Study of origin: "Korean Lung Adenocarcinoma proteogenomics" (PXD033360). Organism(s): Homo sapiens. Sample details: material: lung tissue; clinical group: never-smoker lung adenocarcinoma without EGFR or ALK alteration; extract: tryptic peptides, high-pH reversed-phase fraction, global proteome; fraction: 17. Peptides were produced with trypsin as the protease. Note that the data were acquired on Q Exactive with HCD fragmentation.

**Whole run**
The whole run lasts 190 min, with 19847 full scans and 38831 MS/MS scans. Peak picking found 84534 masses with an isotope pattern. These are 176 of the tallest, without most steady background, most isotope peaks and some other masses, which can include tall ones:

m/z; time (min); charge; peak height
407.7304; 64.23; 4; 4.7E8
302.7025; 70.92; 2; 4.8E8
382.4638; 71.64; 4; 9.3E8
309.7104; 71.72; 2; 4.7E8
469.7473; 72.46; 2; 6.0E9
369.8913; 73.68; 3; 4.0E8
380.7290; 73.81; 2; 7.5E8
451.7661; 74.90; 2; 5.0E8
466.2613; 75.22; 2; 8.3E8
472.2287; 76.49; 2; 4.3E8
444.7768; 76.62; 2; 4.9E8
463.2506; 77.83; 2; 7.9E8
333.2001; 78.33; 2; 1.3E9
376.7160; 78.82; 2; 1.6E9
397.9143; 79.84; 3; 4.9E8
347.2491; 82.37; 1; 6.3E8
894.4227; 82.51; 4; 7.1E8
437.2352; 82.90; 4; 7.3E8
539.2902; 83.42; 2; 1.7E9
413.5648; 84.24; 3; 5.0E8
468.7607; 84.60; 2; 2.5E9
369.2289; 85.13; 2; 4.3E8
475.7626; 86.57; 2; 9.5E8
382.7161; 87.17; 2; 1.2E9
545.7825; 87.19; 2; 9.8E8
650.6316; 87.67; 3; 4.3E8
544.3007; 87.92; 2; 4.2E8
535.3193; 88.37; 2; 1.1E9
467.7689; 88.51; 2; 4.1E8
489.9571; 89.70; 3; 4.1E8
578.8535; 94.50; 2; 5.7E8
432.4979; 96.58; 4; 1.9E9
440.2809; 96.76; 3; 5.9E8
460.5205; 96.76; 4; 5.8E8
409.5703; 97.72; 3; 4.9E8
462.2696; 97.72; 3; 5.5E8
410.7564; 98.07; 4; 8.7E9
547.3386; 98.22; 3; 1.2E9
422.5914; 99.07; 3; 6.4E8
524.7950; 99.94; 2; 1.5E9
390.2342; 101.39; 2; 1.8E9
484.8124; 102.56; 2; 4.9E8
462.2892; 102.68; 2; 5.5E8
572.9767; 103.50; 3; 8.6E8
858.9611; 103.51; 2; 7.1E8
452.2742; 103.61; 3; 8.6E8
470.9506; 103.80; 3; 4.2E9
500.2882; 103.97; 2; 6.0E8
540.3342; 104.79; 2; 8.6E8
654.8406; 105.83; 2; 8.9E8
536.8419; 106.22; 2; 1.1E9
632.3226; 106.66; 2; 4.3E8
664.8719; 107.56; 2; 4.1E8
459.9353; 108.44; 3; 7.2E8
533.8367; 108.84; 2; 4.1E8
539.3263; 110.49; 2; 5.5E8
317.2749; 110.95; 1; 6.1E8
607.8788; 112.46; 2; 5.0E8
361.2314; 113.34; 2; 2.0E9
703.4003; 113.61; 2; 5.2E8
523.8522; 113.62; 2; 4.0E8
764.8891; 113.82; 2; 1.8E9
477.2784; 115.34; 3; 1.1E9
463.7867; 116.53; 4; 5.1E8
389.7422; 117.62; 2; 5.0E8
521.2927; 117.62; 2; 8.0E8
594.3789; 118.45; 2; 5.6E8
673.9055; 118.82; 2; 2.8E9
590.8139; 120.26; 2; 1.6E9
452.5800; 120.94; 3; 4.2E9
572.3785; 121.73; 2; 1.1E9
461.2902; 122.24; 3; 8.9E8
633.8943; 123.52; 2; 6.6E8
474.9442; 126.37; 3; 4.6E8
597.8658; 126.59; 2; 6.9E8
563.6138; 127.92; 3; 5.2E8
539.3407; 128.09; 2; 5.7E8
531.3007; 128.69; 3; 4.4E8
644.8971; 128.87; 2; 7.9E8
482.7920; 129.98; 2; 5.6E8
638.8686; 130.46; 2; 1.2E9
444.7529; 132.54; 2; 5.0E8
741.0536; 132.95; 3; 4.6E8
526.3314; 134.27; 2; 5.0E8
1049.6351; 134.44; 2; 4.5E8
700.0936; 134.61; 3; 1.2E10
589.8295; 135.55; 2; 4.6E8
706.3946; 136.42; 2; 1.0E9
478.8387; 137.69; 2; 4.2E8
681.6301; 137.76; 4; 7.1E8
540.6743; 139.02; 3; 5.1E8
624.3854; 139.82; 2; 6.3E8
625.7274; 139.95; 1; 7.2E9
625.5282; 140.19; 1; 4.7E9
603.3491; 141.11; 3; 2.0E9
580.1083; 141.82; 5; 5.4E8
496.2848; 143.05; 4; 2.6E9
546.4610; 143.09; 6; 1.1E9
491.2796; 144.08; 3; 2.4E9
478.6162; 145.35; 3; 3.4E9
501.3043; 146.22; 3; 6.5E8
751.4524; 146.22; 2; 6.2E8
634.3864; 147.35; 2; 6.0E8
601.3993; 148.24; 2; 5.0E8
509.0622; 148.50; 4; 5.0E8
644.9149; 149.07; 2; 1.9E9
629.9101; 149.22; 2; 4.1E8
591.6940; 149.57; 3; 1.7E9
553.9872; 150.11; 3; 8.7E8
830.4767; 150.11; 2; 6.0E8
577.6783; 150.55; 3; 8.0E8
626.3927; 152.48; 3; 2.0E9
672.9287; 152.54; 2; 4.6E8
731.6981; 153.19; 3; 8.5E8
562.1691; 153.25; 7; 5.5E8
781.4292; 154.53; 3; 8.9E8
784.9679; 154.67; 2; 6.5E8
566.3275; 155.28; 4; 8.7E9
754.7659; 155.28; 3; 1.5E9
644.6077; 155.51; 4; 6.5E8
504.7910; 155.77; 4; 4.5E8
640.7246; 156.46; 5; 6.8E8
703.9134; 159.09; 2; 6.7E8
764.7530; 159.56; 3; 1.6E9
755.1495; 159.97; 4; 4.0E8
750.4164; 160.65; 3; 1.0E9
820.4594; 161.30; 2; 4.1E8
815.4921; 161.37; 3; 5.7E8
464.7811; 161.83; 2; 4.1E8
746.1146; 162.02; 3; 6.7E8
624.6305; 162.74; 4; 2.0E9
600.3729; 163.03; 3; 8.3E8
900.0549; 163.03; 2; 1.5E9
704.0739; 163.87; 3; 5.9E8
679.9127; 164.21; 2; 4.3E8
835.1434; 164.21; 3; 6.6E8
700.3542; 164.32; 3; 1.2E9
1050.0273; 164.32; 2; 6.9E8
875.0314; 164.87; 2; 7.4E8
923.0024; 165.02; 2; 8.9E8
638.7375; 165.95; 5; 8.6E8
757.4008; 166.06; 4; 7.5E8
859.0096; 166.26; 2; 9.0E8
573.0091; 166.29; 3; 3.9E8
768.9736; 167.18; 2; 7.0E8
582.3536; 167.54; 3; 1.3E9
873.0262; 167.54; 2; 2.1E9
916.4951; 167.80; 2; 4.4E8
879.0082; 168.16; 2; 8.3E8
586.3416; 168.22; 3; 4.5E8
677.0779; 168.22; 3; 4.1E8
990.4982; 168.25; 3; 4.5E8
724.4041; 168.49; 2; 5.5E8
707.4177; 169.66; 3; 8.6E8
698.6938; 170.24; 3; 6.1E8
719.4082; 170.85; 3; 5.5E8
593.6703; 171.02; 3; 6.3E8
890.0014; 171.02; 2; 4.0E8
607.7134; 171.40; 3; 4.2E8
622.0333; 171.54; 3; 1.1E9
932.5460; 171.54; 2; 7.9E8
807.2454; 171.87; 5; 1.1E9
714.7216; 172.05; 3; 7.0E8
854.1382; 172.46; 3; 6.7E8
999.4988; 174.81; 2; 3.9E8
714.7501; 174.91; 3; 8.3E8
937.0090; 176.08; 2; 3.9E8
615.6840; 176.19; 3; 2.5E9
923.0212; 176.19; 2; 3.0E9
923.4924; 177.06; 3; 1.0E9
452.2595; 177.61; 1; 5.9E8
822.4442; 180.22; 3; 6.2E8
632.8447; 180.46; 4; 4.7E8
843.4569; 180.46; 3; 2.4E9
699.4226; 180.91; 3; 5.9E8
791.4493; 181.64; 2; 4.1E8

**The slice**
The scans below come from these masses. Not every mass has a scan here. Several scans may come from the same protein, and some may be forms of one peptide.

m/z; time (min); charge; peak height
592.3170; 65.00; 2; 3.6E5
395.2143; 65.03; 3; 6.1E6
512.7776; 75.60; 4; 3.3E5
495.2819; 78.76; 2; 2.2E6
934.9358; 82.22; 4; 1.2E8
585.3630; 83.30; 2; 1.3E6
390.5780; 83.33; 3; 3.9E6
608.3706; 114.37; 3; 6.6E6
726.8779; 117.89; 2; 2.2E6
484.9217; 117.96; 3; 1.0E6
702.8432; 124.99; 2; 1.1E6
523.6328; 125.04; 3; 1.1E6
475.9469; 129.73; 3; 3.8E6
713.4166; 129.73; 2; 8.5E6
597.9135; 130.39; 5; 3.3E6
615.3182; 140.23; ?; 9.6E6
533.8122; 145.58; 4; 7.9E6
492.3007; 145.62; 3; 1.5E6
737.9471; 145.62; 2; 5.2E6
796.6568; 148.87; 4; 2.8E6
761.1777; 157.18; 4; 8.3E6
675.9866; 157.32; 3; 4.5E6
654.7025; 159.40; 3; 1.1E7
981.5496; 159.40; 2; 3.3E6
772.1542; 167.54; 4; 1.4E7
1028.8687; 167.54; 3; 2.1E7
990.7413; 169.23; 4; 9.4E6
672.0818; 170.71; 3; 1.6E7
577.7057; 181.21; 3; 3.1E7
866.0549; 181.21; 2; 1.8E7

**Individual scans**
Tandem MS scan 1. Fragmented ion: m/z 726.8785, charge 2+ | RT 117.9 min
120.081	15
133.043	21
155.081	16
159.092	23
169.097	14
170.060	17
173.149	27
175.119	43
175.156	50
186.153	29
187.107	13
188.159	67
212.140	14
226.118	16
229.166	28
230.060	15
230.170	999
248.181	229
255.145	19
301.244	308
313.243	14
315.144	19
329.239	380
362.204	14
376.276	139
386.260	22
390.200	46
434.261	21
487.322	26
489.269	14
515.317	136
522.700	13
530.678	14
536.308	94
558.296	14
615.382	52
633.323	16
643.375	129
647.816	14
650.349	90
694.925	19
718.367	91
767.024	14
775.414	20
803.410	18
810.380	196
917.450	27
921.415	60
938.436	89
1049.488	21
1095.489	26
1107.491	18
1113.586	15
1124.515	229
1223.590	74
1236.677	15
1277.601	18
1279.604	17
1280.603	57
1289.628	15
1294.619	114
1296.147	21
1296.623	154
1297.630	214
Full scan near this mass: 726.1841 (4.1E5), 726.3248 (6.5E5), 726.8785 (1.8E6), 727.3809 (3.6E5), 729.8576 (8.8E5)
Fragment matches: y1+ +K(+229.16) 376.276, y2+ +C(+57.02) 536.308, y3+ +N 650.349, y4+ +C(+57.02) 810.380, y5+ +Q 938.436, y6+ +W 1124.515, b1+ +(+229.16)-V 329.239, b2+ +W 515.317, b3+ +Q 643.375, b4+ +C(+57.02) 803.410, b5+ +N 917.450, y3-NH3+ 633.323, y5-NH3+ 921.415, y6-NH3+ 1107.491, a1+ 301.244, a2+ 487.322, a3+ 615.382, a4+ 775.414, p-NH3++ 718.367, WQ internal 315.144, imm. C(cam) 133.043, imm. W 159.092, intact tag 230.170
Best match: (+229.16)-VWQC(+57.02)NC(+57.02)K(+229.16)
Match probability: 99%

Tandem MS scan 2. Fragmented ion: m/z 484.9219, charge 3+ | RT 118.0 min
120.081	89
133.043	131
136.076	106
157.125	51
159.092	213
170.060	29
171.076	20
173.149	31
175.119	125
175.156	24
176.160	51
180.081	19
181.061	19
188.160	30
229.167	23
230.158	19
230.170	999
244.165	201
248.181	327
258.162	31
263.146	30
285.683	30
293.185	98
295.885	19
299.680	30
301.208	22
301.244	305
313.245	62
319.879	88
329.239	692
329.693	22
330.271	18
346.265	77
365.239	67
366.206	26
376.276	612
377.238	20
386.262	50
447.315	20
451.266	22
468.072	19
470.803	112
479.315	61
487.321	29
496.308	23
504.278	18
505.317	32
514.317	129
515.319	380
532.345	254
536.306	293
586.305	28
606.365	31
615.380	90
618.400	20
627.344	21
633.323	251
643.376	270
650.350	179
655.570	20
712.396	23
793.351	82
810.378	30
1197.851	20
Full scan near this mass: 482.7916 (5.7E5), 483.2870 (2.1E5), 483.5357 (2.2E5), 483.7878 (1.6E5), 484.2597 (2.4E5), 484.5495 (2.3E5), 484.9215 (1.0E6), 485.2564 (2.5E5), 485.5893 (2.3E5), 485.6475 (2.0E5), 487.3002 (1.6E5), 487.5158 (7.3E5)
The same neutral mass as scan 1, at another charge and at about the same time. The peaks in common include that scan's b1+, b2+, b3+, y1+, y2+, y3+ and y4+.
Fragment matches: y1+ +K(+229.16) 376.276, y2+ +C(+57.02) 536.306, y3+ +N 650.350, y4+ +C(+57.02) 810.378, b1+ +(+229.16)-V 329.239, b2+ +W 515.319, b3+ +Q 643.376, y3-NH3+ 633.323, y4-NH3+ 793.351, a1+ 301.244, a2+ 487.321, a3+ 615.380, imm. C(cam) 133.043, imm. W 159.092, intact tag 230.170
Best match: (+229.16)-VWQC(+57.02)NC(+57.02)K(+229.16)
Match probability: 99%

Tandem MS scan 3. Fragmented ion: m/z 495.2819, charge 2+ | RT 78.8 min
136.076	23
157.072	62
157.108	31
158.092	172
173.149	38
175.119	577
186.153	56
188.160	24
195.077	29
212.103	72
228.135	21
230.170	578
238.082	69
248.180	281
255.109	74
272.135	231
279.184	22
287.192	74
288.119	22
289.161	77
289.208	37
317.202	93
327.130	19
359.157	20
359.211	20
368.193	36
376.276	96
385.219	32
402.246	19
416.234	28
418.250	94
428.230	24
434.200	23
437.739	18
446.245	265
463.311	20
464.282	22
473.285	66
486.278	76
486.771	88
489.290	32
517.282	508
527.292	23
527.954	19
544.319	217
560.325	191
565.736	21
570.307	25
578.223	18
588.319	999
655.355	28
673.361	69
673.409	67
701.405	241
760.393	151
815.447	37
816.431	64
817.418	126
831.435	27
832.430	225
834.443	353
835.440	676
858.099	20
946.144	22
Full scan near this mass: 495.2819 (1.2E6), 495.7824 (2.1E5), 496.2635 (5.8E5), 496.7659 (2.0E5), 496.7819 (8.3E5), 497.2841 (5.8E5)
Fragment matches: y1+ +R 175.119, y2+ +N 289.161, y3+ +I 402.246, y4+ +A 473.285, y5+ +A 544.319, y6+ +E 673.361, b1+ +(+229.16)-S 317.202, b2+ +E 446.245, b3+ +A 517.282, b4+ +A 588.319, b5+ +I 701.405, b6+ +N 815.447, y1-H2O+ 157.108, y1-NH3+ 158.092, y2-NH3+ 272.135, y3-NH3+ 385.219, y5-NH3+ 527.292, y6-H2O+ 655.355, b2-H2O+ 428.230, b4-H2O+ 570.307, a1+ 289.208, a2+ 418.250, a3+ 489.290, a4+ 560.325, a5+ 673.409, p-H2O++ 486.278, p-NH3++ 486.771, IN internal 228.135, intact tag 230.170
Best match: (+229.16)-SEAAINR
Match probability: 99%

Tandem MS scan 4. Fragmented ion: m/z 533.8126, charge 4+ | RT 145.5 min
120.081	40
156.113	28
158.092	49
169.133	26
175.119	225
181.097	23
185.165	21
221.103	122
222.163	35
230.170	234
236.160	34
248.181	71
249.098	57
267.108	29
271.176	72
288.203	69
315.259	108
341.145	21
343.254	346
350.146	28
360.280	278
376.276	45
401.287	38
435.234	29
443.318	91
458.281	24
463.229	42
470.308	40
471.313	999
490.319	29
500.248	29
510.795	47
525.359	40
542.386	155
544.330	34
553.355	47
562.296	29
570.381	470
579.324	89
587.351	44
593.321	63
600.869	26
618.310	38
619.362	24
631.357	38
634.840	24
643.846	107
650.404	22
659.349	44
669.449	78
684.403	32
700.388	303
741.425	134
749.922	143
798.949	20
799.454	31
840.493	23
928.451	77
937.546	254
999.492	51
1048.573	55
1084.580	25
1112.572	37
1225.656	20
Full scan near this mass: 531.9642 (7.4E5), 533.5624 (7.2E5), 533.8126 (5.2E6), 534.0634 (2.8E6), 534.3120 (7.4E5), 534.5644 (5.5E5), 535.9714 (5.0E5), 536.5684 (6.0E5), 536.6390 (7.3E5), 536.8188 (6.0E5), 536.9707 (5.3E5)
Fragment matches: y1+ +R 175.119, y2+ +L 288.203, y3+ +I 401.287, y5+ +DA 587.351, y6+ +P 684.403, y7+ +G 741.425, y8+ +V 840.493, y9+ +P 937.546, y10+ +M(+15.99) 1084.580, b1+ +(+229.16)-L 343.254, b2+ +Q 471.313, b3+ +V 570.381, b4+ +V 669.449, y1-NH3+ 158.092, y2-NH3+ 271.176, b3-NH3+ 553.355, a1+ 315.259, a2+ 443.318, a3+ 542.386, EH-H2O internal 249.098, EH internal 267.108, GPDA internal 341.145, intact tag 230.170
Best match: (+229.16)-LQVVLEHM(+15.99)PVGPDAILR
Match probability: 90%

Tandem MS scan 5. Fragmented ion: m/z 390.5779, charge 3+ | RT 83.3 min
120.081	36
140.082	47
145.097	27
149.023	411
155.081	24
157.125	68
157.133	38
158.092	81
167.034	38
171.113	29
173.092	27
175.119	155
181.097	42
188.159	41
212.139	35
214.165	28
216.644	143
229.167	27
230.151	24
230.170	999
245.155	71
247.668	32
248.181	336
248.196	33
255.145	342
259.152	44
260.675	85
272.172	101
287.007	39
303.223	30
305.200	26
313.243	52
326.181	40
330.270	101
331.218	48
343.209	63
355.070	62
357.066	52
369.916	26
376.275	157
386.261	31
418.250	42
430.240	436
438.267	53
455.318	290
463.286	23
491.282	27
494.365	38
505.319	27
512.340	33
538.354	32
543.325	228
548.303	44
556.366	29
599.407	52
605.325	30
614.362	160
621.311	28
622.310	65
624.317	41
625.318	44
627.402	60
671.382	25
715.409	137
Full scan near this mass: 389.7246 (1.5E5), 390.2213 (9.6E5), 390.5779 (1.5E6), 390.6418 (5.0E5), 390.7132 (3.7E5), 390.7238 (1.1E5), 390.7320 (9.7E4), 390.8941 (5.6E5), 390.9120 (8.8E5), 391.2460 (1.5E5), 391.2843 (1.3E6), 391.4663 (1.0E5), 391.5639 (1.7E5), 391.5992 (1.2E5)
Fragment matches: y1+ +R 175.119, y2+ +P 272.172, y3+ +A 343.209, y4+ +S 430.240, y5+ +L 543.325, y6+ +A 614.362, y7+ +T 715.409, b2+ +K(+229.16)P 455.318, b3+ +T 556.366, b4+ +A 627.402, y1-NH3+ 158.092, y2-NH3+ 255.145, y3-NH3+ 326.181, b3-H2O+ 538.354, b4-H2O++ 305.200, a1+ 330.270, a4+ 599.407, intact tag 230.170
Best match: K(+229.16)PTALSAPR
Match probability: 98%

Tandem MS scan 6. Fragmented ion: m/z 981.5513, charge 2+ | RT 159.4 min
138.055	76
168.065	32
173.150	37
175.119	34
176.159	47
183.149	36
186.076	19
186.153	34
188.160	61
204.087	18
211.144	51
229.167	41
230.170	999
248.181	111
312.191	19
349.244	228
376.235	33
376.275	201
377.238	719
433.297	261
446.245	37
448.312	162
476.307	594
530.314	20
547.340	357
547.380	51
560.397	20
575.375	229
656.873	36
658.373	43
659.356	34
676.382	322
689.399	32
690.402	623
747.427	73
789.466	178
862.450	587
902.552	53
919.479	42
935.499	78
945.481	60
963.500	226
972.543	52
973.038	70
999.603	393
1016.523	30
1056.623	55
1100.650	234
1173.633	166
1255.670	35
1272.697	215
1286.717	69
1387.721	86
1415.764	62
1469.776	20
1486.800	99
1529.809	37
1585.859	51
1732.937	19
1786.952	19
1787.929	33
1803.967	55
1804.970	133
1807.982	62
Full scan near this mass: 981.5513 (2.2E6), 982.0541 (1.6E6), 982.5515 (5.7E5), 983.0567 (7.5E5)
Fragment matches: y1+ +K(+229.16) 376.275, y2+ +G 433.297, y3+ +N 547.340, y4+ +E 676.382, y5+ +I 789.466, y6+ +L 902.552, y7+ +P 999.603, y8+ +T 1100.650, y10+ +GD 1272.697, y11+ +D 1387.721, y12+ +V 1486.800, y13+ +V 1585.859, b1+ +(+229.16)-F 377.238, b2+ +V 476.307, b3+ +V 575.375, b4+ +D 690.402, b5+ +G 747.427, b6+ +D 862.450, b7+ +T 963.500, b9+ +PL 1173.633, b10+ +I 1286.717, b11+ +E 1415.764, b12+ +N 1529.809, y3-NH3+ 530.314, y4-H2O+ 658.373, y4-NH3+ 659.356, y10-NH3+ 1255.670, y12-NH3+ 1469.776, b7-H2O+ 945.481, a1+ 349.244, a2+ 448.312, a3+ 547.380, a7+ 935.499, p-H2O++ 972.543, p-NH3++ 973.038, PL-CO internal 183.149, PL internal 211.144, TPL internal 312.191, intact tag 230.170
Best match: (+229.16)-FVVDGDTPLIENGK(+229.16)
Match probability: 99%

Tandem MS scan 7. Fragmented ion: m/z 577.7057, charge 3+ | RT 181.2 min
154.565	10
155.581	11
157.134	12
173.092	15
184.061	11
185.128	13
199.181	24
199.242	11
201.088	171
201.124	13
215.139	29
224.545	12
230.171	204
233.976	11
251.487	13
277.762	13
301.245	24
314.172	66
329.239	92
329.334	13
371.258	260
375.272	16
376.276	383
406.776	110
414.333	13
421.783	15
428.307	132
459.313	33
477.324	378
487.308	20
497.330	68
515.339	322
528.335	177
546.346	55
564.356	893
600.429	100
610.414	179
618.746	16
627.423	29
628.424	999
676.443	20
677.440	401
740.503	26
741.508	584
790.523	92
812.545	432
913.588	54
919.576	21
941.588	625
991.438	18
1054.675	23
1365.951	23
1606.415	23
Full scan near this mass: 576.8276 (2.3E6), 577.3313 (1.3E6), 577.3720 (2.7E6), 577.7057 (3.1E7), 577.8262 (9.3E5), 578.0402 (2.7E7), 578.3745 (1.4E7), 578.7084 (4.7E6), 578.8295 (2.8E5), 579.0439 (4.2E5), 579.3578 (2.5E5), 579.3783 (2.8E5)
Fragment matches: y1+ +K(+229.16) 376.276, y2+ +T 477.324, y3+ +S 564.356, y4+ +L 677.440, y5+ +L 790.523, b1+ +(+229.16)-V 329.239, b2+ +V 428.307, b3+ +S 515.339, b4+ +I 628.424, b5+ +I 741.508, b6+ +A 812.545, b7+ +E 941.588, b8+ +L 1054.675, y2-H2O+ 459.313, y3-H2O+ 546.346, b3-H2O+ 497.330, b4-H2O+ 610.414, a1+ 301.245, a4+ 600.429, a7+ 913.588, IA-CO internal 157.134, AE-CO internal 173.092, IA internal 185.128, AE internal 201.088, SI internal 201.124, IAE internal 314.172, intact tag 230.171
Best match: (+229.16)-VVSIIAELLSTK(+229.16)
Match probability: 99%

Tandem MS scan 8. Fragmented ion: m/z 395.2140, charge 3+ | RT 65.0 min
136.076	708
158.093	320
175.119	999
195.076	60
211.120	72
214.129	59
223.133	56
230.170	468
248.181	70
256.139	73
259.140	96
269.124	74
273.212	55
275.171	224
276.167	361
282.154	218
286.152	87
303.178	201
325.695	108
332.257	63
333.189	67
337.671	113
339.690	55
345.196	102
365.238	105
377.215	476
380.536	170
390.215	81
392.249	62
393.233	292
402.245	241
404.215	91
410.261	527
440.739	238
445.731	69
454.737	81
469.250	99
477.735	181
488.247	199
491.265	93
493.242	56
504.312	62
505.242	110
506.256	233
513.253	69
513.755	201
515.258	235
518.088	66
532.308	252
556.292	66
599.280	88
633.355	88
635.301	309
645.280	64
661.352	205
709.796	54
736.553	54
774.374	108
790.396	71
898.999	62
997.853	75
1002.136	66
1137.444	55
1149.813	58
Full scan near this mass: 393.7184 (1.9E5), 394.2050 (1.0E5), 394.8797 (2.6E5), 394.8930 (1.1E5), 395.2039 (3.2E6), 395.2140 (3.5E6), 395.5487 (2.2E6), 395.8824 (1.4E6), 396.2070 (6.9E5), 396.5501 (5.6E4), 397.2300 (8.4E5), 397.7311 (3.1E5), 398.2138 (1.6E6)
Fragment matches: y1+ +R 175.119, y2+ +T 276.167, y3+ +T 377.215, y4+ +E 506.256, y5+ +E 635.301, b1+ +(+229.16)-Y 393.233, b2++ +R 275.171, b3++ +E 339.690, b4++ +E 404.215, b5++ +T 454.737, y1-NH3+ 158.093, y2-NH3+ 259.140, y4-H2O+ 488.247, y6-NH3+ 774.374, b2-NH3+ 532.308, b3-NH3+ 661.352, b4-NH3+ 790.396, b5-H2O++ 445.731, a1+ 365.238, RE internal 286.152, imm. Y 136.076, intact tag 230.170
Best match: (+229.16)-YREETTR
Match probability: 99%

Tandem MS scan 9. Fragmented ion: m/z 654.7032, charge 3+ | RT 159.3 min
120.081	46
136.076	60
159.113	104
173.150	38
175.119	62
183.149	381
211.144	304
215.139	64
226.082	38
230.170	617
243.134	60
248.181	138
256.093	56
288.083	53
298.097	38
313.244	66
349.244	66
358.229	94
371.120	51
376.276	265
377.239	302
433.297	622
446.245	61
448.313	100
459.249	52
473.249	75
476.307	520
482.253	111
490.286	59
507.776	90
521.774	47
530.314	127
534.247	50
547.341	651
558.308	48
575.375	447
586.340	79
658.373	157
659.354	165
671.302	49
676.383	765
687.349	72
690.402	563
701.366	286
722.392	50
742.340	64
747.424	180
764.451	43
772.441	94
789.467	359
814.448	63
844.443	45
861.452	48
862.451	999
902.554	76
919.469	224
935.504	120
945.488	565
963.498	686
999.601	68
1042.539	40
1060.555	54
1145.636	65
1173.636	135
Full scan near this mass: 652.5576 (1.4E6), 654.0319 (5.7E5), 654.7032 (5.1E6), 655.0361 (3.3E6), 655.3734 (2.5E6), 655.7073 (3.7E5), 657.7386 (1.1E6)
The same neutral mass as scan 6, in a different charge state and at about the same time. Shared peaks include scan 6's b9+, y1+, y2+, y3+, y4+, y5+, y6+ and y7+.
Fragment matches: y1+ +K(+229.16) 376.276, y2+ +G 433.297, y3+ +N 547.341, y4+ +E 676.383, y5+ +I 789.467, y6+ +L 902.554, y7+ +P 999.601, b1+ +(+229.16)-F 377.239, b2+ +V 476.307, b3+ +V 575.375, b4+ +D 690.402, b5+ +G 747.424, b6+ +D 862.451, b7+ +T 963.498, b8+ +P 1060.555, b9+ +L 1173.636, y3-NH3+ 530.314, y4-H2O+ 658.373, y4-NH3+ 659.354, y5-NH3+ 772.441, b6-H2O+ 844.443, b7-H2O+ 945.488, b8-H2O+ 1042.539, a1+ 349.244, a2+ 448.313, a7+ 935.504, a9+ 1145.636, PL-CO internal 183.149, PL internal 211.144, IE-CO internal 215.139, IE internal 243.134, DGD internal 288.083, imm. F 120.081, intact tag 230.170
Best match: (+229.16)-FVVDGDTPLIENGK(+229.16)
Match probability: 99%

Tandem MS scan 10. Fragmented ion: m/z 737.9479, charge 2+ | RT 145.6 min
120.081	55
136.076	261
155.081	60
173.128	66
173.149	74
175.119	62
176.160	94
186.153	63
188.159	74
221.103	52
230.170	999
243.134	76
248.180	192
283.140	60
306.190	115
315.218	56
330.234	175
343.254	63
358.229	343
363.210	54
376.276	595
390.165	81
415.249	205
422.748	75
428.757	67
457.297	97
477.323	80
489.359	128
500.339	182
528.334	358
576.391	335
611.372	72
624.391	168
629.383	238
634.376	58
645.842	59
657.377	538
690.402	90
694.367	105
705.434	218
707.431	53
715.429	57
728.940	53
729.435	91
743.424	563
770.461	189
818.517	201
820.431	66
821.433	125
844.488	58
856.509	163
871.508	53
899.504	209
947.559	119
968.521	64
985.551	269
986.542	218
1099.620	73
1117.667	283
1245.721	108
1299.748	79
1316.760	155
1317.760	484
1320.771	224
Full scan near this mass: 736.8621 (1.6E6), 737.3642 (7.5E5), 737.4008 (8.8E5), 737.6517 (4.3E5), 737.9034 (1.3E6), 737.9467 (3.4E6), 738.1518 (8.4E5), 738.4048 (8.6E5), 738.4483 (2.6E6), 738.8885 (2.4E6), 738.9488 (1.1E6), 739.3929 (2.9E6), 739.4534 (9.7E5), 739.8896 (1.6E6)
Fragment matches: y1+ +K(+229.16) 376.276, y2+ +L 489.359, y3+ +S 576.391, y4+ +E 705.434, y5+ +I 818.517, y6+ +E 947.559, y8+ +GL 1117.667, b1+ +(+229.16)-Q 358.229, b2+ +G 415.249, b3+ +L 528.334, b4+ +E 657.377, b5+ +I 770.461, b6+ +E 899.504, b7+ +S 986.542, b8+ +L 1099.620, b7-H2O+ 968.521, a1+ 330.234, a3+ 500.339, a4+ 629.383, a6+ 871.508, p-H2O++ 728.940, p-NH3++ 729.435, LE internal 243.134, intact tag 230.170
Best match: (+229.16)-QGLEIESLK(+229.16)
Match probability: 99%

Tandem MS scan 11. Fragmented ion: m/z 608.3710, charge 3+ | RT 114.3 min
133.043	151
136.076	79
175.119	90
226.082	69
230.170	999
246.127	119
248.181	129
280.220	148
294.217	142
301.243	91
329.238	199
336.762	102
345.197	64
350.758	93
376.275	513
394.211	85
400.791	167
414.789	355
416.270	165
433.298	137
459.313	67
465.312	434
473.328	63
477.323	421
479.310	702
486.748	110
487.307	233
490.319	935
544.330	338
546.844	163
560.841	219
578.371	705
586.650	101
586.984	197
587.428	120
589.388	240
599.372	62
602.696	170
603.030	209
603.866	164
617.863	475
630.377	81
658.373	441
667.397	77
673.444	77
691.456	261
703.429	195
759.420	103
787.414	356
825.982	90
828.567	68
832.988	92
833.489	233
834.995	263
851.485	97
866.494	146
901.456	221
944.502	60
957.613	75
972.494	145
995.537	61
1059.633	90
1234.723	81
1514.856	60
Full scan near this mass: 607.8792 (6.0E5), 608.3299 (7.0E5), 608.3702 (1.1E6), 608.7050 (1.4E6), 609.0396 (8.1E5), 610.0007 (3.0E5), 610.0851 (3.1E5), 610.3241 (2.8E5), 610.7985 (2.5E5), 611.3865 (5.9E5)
Fragment matches: y1+ +K(+229.16) 376.275, y2+ +G 433.298, y3+ +G 490.319, y4+ +V 589.388, y5+ +N 703.429, y6+ +Y 866.494, y7+ +E 995.537, b1+ +(+229.16)-K(+229.16) 587.428, b1++ 294.217, b2++ +L 350.758, b3+ +Q 828.567, b3++ 414.789, b4+ +E 957.613, b4++ 479.310, b5++ +Y 560.841, b6+ +N 1234.723, b6++ 617.863, b7++ +V 667.397, y2-NH3+ 416.270, p-NH3+++ 602.696, imm. Y 136.076, intact tag 230.170, p-NH3+++ isotope 603.030
Best match: (+229.16)-K(+229.16)LQEYNVGGK(+229.16)
Match probability: 99%

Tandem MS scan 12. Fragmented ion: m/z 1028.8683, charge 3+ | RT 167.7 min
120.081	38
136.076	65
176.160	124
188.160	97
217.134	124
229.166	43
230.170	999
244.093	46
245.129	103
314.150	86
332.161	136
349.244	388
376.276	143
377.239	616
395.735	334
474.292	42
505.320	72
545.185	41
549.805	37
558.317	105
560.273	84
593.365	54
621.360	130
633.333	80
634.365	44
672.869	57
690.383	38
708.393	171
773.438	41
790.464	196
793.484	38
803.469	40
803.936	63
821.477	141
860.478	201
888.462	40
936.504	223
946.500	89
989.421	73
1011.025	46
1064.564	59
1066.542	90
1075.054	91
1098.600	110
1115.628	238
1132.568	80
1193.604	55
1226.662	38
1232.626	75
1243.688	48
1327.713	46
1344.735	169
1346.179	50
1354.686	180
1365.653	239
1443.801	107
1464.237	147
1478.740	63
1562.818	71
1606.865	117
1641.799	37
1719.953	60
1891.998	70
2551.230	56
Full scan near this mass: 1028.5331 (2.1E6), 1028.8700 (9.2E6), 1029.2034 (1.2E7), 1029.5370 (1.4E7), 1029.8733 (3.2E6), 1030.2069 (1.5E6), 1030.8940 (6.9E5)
Fragment matches: y1+ +K(+229.16) 376.276, y2+ +E 505.320, y3+ +E 634.365, y4+ +R 790.464, y4++ 395.735, y7+ +PLD 1115.628, y7++ 558.317, y8+ +Q 1243.688, y9+ +T 1344.735, y9++ 672.869, y10+ +V 1443.801, y11+ +Y 1606.865, y11++ 803.936, y12+ +I 1719.953, y12++ 860.478, y14+ +GD 1891.998, y14++ 946.500, y15++ +E 1011.025, y16++ +Q 1075.054, y17++ +D 1132.568, y19++ +SI 1232.626, y21++ +PF 1354.686, b1+ +(+229.16)-F 377.239, b2+ +P 474.292, b3+ +F 621.360, b4+ +S 708.393, b5+ +I 821.477, b6+ +D 936.504, b7+ +Q 1064.564, b8+ +E 1193.604, b10+ +GD 1365.653, b11+ +I 1478.740, b12+ +Y 1641.799, y4-NH3+ 773.438, y5-NH3+ 888.462, y7-NH3+ 1098.600, y7-NH3++ 549.805, y8-NH3+ 1226.662, y9-NH3+ 1327.713, y16-NH3++ 1066.542, b4-H2O+ 690.383, b5-H2O+ 803.469, a1+ 349.244, a3+ 593.365, a5+ 793.484, PF-CO internal 217.134, DQ internal 244.093, PF internal 245.129, PFS-H2O internal 314.150, PFS internal 332.161, PFSID internal 560.273, imm. F 120.081, imm. Y 136.076, intact tag 230.170
Best match: (+229.16)-FPFSIDQEGDIYVTQPLDREEK(+229.16)
Match probability: 99%

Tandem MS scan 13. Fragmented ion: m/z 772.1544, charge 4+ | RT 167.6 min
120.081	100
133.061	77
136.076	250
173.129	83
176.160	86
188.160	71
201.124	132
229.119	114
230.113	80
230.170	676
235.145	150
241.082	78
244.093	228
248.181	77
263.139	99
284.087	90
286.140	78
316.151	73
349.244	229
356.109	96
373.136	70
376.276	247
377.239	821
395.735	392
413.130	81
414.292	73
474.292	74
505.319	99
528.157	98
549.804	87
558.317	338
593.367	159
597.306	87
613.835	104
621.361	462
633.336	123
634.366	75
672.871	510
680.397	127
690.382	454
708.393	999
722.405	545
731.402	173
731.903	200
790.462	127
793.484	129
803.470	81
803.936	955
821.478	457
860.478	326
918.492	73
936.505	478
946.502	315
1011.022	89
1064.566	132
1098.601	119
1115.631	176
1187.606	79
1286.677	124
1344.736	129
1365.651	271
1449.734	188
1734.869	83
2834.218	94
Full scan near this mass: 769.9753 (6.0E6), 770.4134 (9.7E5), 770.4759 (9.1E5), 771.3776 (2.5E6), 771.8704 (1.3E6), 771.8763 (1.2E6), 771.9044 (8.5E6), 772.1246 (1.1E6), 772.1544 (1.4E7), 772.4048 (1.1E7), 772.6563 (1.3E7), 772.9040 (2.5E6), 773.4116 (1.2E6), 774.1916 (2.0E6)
Fragment matches: y1+ +K(+229.16) 376.276, y2+ +E 505.319, y3+ +E 634.366, y4+ +R 790.462, y4++ 395.735, y7+ +PLD 1115.631, y7++ 558.317, y9+ +TQ 1344.736, y9++ 672.871, y10++ +V 722.405, y11++ +Y 803.936, y12++ +I 860.478, y14++ +GD 946.502, y15++ +E 1011.022, b1+ +(+229.16)-F 377.239, b2+ +P 474.292, b3+ +F 621.361, b4+ +S 708.393, b5+ +I 821.478, b6+ +D 936.505, b7+ +Q 1064.566, b10+ +EGD 1365.651, y7-NH3+ 1098.601, y7-NH3++ 549.804, y8-NH3++ 613.835, b4-H2O+ 690.382, b5-H2O+ 803.470, b6-H2O+ 918.492, a1+ 349.244, a3+ 593.367, a4+ 680.397, a5+ 793.484, SI-CO internal 173.129, SI internal 201.124, ID internal 229.119, TQ internal 230.113, YV-CO internal 235.145, DQ internal 244.093, YV internal 263.139, GDI internal 286.140, SID internal 316.151, DQE internal 373.136, imm. F 120.081, imm. Y 136.076, intact tag 230.170
Best match: (+229.16)-FPFSIDQEGDIYVTQPLDREEK(+229.16) at M+1
Match probability: 99%

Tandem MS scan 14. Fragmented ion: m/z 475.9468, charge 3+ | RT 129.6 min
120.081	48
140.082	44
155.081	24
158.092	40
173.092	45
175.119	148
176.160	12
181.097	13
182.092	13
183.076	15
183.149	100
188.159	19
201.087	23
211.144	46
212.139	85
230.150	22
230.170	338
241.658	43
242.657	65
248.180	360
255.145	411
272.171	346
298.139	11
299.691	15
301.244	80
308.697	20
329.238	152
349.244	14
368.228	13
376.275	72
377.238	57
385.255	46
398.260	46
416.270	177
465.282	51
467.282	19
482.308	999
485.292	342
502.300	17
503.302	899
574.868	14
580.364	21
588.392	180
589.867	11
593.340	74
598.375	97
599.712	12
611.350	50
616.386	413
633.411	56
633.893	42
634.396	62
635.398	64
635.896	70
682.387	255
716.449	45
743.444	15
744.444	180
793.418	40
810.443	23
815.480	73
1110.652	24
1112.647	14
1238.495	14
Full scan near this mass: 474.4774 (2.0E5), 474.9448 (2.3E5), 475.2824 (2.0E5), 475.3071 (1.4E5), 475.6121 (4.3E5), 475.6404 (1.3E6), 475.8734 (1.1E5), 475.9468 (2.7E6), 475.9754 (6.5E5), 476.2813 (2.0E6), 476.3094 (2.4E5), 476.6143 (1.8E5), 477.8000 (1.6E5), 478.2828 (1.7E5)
Fragment matches: y1+ +R 175.119, y2+ +P 272.171, y3+ +L 385.255, y4+ +P 482.308, y4++ 241.658, y5+ +E 611.350, y6+ +A 682.387, y7+ +Q 810.443, b1+ +(+229.16)-V 329.238, b2+ +S 416.270, b3+ +S 503.302, b4+ +L 616.386, b5+ +Q 744.444, b6+ +A 815.480, y1-NH3+ 158.092, y2-NH3+ 255.145, y3-NH3+ 368.228, y4-NH3+ 465.282, y5-H2O+ 593.340, y7-NH3+ 793.418, b2-H2O+ 398.260, b3-H2O+ 485.292, b4-H2O+ 598.375, a1+ 301.244, a4+ 588.392, a5+ 716.449, AE-CO internal 173.092, AE-H2O internal 183.076, PL-CO internal 183.149, AE internal 201.087, PL internal 211.144, AEP internal 298.139, intact tag 230.170
Best match: (+229.16)-VSSLQAEPLPR
Match probability: 99%

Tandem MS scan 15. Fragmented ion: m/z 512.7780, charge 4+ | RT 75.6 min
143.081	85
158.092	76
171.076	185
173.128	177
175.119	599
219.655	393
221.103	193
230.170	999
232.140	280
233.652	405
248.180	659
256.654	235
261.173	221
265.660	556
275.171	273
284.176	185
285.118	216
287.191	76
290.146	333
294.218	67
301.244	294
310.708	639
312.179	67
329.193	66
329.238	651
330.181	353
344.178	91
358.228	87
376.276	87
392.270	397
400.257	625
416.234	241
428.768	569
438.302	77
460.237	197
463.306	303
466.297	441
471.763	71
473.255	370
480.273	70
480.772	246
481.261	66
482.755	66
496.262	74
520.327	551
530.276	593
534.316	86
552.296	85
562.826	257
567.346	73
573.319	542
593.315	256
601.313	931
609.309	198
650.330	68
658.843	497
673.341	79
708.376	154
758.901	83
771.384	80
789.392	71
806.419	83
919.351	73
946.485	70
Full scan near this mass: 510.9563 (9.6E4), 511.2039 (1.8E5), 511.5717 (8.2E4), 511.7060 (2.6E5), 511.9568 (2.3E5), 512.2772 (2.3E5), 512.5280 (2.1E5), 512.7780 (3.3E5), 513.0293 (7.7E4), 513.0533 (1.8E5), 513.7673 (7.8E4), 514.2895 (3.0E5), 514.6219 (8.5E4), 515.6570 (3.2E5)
Fragment matches: none made
Best match: unknown

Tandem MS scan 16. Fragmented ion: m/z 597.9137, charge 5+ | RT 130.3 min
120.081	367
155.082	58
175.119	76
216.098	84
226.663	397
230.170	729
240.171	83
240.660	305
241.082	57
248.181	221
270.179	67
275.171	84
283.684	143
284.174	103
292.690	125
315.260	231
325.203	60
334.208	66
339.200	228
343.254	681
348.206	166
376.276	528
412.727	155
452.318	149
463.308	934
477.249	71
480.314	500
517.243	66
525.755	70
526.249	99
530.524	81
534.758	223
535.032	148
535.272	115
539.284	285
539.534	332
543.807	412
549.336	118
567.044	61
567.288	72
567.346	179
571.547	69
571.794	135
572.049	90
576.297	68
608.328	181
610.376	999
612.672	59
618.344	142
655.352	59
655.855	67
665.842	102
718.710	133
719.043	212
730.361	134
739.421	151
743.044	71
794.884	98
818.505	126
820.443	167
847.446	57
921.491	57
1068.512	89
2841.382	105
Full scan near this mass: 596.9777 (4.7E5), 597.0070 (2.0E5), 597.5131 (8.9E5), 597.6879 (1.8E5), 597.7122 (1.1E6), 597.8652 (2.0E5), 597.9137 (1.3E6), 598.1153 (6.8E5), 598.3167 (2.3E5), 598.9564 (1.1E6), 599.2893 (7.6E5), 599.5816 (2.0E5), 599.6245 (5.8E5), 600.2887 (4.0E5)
Fragment matches: y1+ +K(+229.16) 376.276, y2+ +S 463.308, y3+ +F 610.376, y4+ +E 739.421, b1+ +(+229.16)-L 343.254, b2+ +H 480.314, b2++ 240.660, b3+ +S 567.346, b3++ 284.174, b4++ +Q 348.206, b5++ +E 412.727, b6++ +E 477.249, b7+ +D 1068.512, b7++ 534.758, b12+++ 576.297, b3-H2O+ 549.336, b3-H2O++ 275.171, b4-H2O++ 339.200, b7-H2O++ 525.755, b7-NH3++ 526.249, a1+ 315.260, a2+ 452.318, SQ internal 216.098, imm. F 120.081, intact tag 230.170
Best match: (+229.16)-LHSQEEDFRLQNSTLM(+15.99)AEFSK(+229.16) at M+1
Match probability: 85%

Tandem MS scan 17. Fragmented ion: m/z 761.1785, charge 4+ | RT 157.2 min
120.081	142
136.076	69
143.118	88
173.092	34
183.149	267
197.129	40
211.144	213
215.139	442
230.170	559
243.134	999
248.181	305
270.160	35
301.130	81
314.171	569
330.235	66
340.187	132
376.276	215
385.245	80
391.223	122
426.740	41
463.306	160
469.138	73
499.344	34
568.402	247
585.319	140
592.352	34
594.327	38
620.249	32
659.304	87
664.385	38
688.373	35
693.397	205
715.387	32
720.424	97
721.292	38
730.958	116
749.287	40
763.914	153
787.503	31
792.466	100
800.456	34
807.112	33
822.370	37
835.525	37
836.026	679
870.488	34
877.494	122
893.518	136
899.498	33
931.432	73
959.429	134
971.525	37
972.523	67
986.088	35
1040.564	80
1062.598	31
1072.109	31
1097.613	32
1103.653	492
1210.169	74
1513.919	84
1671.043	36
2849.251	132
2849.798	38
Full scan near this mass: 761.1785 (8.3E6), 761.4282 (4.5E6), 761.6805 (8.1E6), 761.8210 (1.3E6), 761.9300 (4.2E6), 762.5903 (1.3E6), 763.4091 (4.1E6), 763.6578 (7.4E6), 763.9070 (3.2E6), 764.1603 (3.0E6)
Fragment matches: y1+ +K(+229.16) 376.276, y2+ +S 463.306, y3+ +E 592.352, y4+ +T 693.397, y5+ +V 792.466, y6+ +T 893.518, y8+ +PI 1103.653, y9++ +K(+229.16) 730.958, y10++ +L 787.503, y11+ +P 1671.043, y11++ 836.026, y13++ +YH 986.088, y15++ +GD 1072.109, y17++ +EF 1210.169, y17+++ 807.112, b2+ +LE 243.134, b3+ +A 314.171, a2+ 215.139, PL-CO internal 183.149, VP internal 197.129, PL internal 211.144, YH internal 301.130, PLE internal 340.187, PLK(+229.16) internal 568.402, PLEFGD internal 659.304, imm. F 120.081, imm. Y 136.076, intact tag 230.170
Best match: LEAVPLEFGDYHPLK(+229.16)PITVTESK(+229.16)
Match probability: 99%

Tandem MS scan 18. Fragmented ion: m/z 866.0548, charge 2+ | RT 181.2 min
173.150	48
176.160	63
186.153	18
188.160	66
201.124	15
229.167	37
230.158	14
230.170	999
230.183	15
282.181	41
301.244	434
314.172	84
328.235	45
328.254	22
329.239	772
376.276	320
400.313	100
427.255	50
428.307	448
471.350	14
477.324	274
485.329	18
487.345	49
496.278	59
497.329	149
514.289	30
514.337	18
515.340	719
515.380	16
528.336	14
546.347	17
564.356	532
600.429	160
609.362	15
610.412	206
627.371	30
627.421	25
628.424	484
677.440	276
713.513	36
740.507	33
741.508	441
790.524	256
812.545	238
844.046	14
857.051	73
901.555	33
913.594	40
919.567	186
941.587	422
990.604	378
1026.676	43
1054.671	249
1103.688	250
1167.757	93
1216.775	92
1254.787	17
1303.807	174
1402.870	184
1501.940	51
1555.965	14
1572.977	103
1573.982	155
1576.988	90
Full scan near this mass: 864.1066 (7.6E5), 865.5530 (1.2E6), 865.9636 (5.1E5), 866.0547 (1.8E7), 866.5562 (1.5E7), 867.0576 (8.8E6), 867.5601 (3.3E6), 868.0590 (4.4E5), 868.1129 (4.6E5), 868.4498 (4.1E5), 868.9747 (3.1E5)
The same neutral mass as scan 7, in a different charge state and at about the same time. The peaks in common include scan 7's b6+, b7+, b8+, y1+, y2+, y3+, y4+ and y5+.
Fragment matches: y1+ +K(+229.16) 376.276, y2+ +T 477.324, y3+ +S 564.356, y4+ +L 677.440, y5+ +L 790.524, y6+ +E 919.567, y7+ +A 990.604, y8+ +I 1103.688, y9+ +I 1216.775, y10+ +S 1303.807, y11+ +V 1402.870, b1+ +(+229.16)-V 329.239, b2+ +V 428.307, b3+ +S 515.340, b4+ +I 628.424, b5+ +I 741.508, b6+ +A 812.545, b7+ +E 941.587, b8+ +L 1054.671, b9+ +L 1167.757, b10+ +S 1254.787, y3-H2O+ 546.347, y6-H2O+ 901.555, b3-H2O+ 497.329, b4-H2O+ 610.412, a1+ 301.244, a2+ 400.313, a3+ 487.345, a4+ 600.429, a5+ 713.513, a7+ 913.594, a8+ 1026.676, p-H2O++ 857.051, SI internal 201.124, IAE internal 314.172, IIAE internal 427.255, intact tag 230.170
Best match: (+229.16)-VVSIIAELLSTK(+229.16)
Match probability: 99%

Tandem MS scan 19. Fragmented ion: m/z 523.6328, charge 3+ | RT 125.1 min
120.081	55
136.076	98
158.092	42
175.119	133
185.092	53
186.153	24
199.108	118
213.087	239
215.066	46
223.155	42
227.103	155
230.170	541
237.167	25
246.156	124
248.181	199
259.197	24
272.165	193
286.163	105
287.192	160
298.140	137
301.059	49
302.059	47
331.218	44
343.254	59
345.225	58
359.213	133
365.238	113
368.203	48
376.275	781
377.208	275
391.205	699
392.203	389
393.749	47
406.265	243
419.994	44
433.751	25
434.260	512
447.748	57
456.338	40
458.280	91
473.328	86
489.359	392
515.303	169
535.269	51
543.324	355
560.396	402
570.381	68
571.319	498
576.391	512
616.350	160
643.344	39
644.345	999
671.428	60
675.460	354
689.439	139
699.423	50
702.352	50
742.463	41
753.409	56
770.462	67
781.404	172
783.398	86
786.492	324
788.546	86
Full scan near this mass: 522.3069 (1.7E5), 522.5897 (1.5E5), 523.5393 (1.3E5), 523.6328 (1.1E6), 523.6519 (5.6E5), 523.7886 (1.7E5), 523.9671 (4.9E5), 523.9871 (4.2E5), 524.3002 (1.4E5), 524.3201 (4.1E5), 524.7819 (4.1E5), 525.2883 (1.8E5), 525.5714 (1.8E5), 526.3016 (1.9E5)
Fragment matches: y1+ +K(+229.16) 376.275, y2+ +L 489.359, y3+ +A 560.396, y4+ +E 689.439, y4++ 345.225, y5+ +P 786.492, y5++ 393.749, b1+ +(+229.16)-G 287.192, b2+ +F 434.260, b3+ +H 571.319, b3++ 286.163, b5+ +PD 783.398, b5++ 392.203, y4-H2O+ 671.428, a1+ 259.197, a2+ 406.265, a3+ 543.324, PD-CO internal 185.092, PE-CO internal 199.108, PD internal 213.087, PE internal 227.103, PEA internal 298.140, imm. F 120.081, intact tag 230.170
Best match: (+229.16)-GFHPDPEALK(+229.16)
Match probability: 99%

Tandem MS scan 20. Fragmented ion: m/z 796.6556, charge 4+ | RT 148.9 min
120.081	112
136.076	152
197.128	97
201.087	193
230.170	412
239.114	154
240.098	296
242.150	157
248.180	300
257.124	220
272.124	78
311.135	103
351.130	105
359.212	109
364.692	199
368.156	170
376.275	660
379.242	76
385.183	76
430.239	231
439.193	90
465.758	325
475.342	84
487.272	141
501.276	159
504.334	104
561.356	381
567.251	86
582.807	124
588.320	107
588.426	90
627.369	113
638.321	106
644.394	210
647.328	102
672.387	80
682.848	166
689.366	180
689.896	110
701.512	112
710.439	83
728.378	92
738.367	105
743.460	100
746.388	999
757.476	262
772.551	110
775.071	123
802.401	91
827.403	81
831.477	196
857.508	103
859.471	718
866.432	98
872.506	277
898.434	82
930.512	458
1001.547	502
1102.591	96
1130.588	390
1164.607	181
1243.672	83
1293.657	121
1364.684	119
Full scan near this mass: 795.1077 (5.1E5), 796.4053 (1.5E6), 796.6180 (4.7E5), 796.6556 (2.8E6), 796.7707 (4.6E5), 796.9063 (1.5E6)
Fragment matches: y1+ +K(+229.16) 376.275, y2+ +Q 504.334, y3+ +G 561.356, b1+ +(+229.16)-E 359.212, b2+ +Q 487.272, b3+ +T 588.320, b4+ +T 689.366, b5+ +G 746.388, b6+ +L 859.471, b7+ +A 930.512, b8+ +A 1001.547, b9+ +E 1130.588, b10+ +L 1243.672, y4-CH4SO+ 644.394, y5-CH4SO+ 757.476, y6-CH4SO+ 872.506, y8-CH4SO+ 1164.607, y9-CH4SO+ 1293.657, y10-CH4SO+ 1364.684, b5-H2O+ 728.378, a6+ 831.477, a9+ 1102.591, AE internal 201.087, LQ internal 242.150, QQ internal 257.124, AAE internal 272.124, QQQ internal 385.183, imm. Y 136.076, intact tag 230.170
Best match: (+229.16)-EQTTGLAAELQQQQAEYEDLM(+15.99)GQK(+229.16)
Match probability: 99%

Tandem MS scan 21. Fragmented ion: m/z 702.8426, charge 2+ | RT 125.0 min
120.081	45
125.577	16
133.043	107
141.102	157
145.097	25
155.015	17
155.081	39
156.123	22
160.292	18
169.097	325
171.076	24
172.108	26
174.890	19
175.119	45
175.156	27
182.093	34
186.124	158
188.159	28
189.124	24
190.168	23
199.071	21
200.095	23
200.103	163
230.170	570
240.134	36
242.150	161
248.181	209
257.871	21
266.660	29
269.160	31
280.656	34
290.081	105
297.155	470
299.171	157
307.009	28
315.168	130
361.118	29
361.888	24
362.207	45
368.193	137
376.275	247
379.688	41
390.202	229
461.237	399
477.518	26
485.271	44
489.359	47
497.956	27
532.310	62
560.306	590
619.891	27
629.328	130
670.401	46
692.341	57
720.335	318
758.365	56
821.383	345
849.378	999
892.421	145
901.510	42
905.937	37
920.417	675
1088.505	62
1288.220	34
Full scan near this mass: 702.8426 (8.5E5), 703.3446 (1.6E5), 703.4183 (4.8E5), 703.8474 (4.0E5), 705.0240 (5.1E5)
Fragment matches: y2+ +AV 189.124, y5+ +PAQ 485.271, b1+ +(+229.16)-C(+57.02) 390.202, b2+ +A 461.237, b3+ +V 560.306, b4+ +C(+57.02) 720.335, b5+ +E 849.378, b6+ +A 920.417, b8+ +PA 1088.505, y3-H2O+ 299.171, a1+ 362.207, a3+ 532.310, a4+ 692.341, a5+ 821.383, a6+ 892.421, AP-CO internal 141.102, AP internal 169.097, AQ-CO internal 172.108, AQ internal 200.103, APA internal 240.134, C(+57.02)E internal 290.081, PAQ internal 297.155, C(+57.02)EA internal 361.118, APAQ internal 368.193, imm. C(cam) 133.043, intact tag 230.170
Best match: (+229.16)-C(+57.02)AVC(+57.02)EAPAQAV
Match probability: 99%

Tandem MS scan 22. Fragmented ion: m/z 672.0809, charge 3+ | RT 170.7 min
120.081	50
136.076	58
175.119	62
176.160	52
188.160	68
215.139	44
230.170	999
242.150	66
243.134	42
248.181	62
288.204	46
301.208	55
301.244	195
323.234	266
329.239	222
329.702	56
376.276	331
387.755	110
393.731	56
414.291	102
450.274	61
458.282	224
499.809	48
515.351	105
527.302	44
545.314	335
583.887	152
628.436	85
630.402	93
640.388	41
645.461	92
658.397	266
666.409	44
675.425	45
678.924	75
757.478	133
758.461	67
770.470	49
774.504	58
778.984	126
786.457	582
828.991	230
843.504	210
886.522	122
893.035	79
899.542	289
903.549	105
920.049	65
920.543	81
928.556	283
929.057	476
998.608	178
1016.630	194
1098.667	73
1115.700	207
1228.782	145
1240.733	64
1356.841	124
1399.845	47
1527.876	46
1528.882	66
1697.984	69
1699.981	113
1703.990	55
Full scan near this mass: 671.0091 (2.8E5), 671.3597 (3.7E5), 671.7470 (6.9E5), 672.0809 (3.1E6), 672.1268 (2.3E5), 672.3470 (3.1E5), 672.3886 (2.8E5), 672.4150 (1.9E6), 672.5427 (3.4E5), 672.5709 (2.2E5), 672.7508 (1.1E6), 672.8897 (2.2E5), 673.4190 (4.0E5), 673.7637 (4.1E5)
Fragment matches: y1+ +K(+229.16) 376.276, y3+ +LR 645.461, y3++ 323.234, y4+ +E 774.504, y4++ 387.755, y5+ +E 903.549, y6+ +L 1016.630, y7+ +V 1115.700, y8+ +I 1228.782, y9+ +Q 1356.841, y9++ 678.924, y11++ +SI 778.984, y12++ +E 843.504, b1+ +(+229.16)-V 329.239, b2+ +E 458.282, b3+ +S 545.314, b4+ +I 658.397, b5+ +Q 786.457, b6+ +I 899.542, b7+ +V 998.608, b9+ +LE 1240.733, y2-NH3+ 515.351, y3-NH3+ 628.436, y4-NH3+ 757.478, y5-NH3+ 886.522, y6-H2O++ 499.809, y7-NH3+ 1098.667, y11-NH3++ 770.470, b3-H2O+ 527.302, b4-H2O+ 640.388, a1+ 301.244, a4+ 630.402, a5+ 758.461, p-NH3+++ 666.409, LE-CO internal 215.139, IQ internal 242.150, LE internal 243.134, intact tag 230.170
Best match: (+229.16)-VESIQIVLEELRK(+229.16)
Match probability: 99%

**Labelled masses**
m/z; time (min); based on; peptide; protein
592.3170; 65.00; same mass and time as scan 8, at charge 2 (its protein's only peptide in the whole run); (+229.16)-YREETTR; VPS11 (rests on one peptide)
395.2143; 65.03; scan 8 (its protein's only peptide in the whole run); (+229.16)-YREETTR; VPS11 (rests on one peptide)
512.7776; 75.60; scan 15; unlabelled; -
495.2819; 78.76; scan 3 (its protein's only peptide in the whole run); (+229.16)-SEAAINR; FTH1 (or a close relative) (rests on one peptide)
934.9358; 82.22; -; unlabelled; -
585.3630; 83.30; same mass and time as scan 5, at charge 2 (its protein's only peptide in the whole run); K(+229.16)PTALSAPR; MOB3A (rests on one peptide)
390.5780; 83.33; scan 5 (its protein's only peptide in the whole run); K(+229.16)PTALSAPR; MOB3A (rests on one peptide)
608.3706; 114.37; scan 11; (+229.16)-K(+229.16)LQEYNVGGK(+229.16); BAG6
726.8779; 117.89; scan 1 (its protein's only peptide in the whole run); (+229.16)-VWQC(+57.02)NC(+57.02)K(+229.16); WNT7B (or a close relative) (rests on one peptide)
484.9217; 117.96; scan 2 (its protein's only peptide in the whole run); (+229.16)-VWQC(+57.02)NC(+57.02)K(+229.16); WNT7B (or a close relative) (rests on one peptide)
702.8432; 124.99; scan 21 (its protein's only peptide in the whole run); (+229.16)-C(+57.02)AVC(+57.02)EAPAQAV; COL4A4 (rests on one peptide)
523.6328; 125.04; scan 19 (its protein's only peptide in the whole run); (+229.16)-GFHPDPEALK(+229.16); LIAT1 (rests on one peptide)
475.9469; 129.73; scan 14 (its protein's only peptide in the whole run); (+229.16)-VSSLQAEPLPR; RAB3GAP2 (rests on one peptide)
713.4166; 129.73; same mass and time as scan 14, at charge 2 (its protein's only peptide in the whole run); (+229.16)-VSSLQAEPLPR; RAB3GAP2 (rests on one peptide)
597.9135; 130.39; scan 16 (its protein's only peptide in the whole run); (+229.16)-LHSQEEDFRLQNSTLM(+15.99)AEFSK(+229.16) at M+1; GRIPAP1 (rests on one peptide)
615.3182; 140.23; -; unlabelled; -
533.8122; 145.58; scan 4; (+229.16)-LQVVLEHM(+15.99)PVGPDAILR; BAG6
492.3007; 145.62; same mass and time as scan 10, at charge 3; (+229.16)-QGLEIESLK(+229.16); GOLGB1
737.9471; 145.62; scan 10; (+229.16)-QGLEIESLK(+229.16); GOLGB1
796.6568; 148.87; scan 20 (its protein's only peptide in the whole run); (+229.16)-EQTTGLAAELQQQQAEYEDLM(+15.99)GQK(+229.16); GRIPAP1 (rests on one peptide)
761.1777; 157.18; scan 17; LEAVPLEFGDYHPLK(+229.16)PITVTESK(+229.16); VPS35L
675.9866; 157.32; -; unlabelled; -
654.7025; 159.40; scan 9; (+229.16)-FVVDGDTPLIENGK(+229.16); MYO1D
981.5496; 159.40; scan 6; (+229.16)-FVVDGDTPLIENGK(+229.16); MYO1D
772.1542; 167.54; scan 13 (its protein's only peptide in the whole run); (+229.16)-FPFSIDQEGDIYVTQPLDREEK(+229.16) at M+1; CDH17 (rests on one peptide)
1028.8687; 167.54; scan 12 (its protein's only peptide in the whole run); (+229.16)-FPFSIDQEGDIYVTQPLDREEK(+229.16); CDH17 (rests on one peptide)
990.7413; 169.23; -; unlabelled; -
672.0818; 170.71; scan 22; (+229.16)-VESIQIVLEELRK(+229.16); VPS25
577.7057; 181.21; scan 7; (+229.16)-VVSIIAELLSTK(+229.16); MYO1D
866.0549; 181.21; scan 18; (+229.16)-VVSIIAELLSTK(+229.16); MYO1D

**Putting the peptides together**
- Scans 4 and 11: 2 peptides of Large proline-rich protein BAG6 (BAG6, P46379). These scans cover residues 71-80 and 922-938 of its 1132 residues.
- Scans 6, 7, 9 and 18: 2 peptides of Unconventional myosin-Id (MYO1D, O94832). These scans cover residues 282-307 of its 1006 residues.
- Scans 16 and 20: 2 peptides of GRIP1-associated protein 1 (GRIPAP1, Q4V328). These scans cover residues 82-102 and 361-384 of its 841 residues.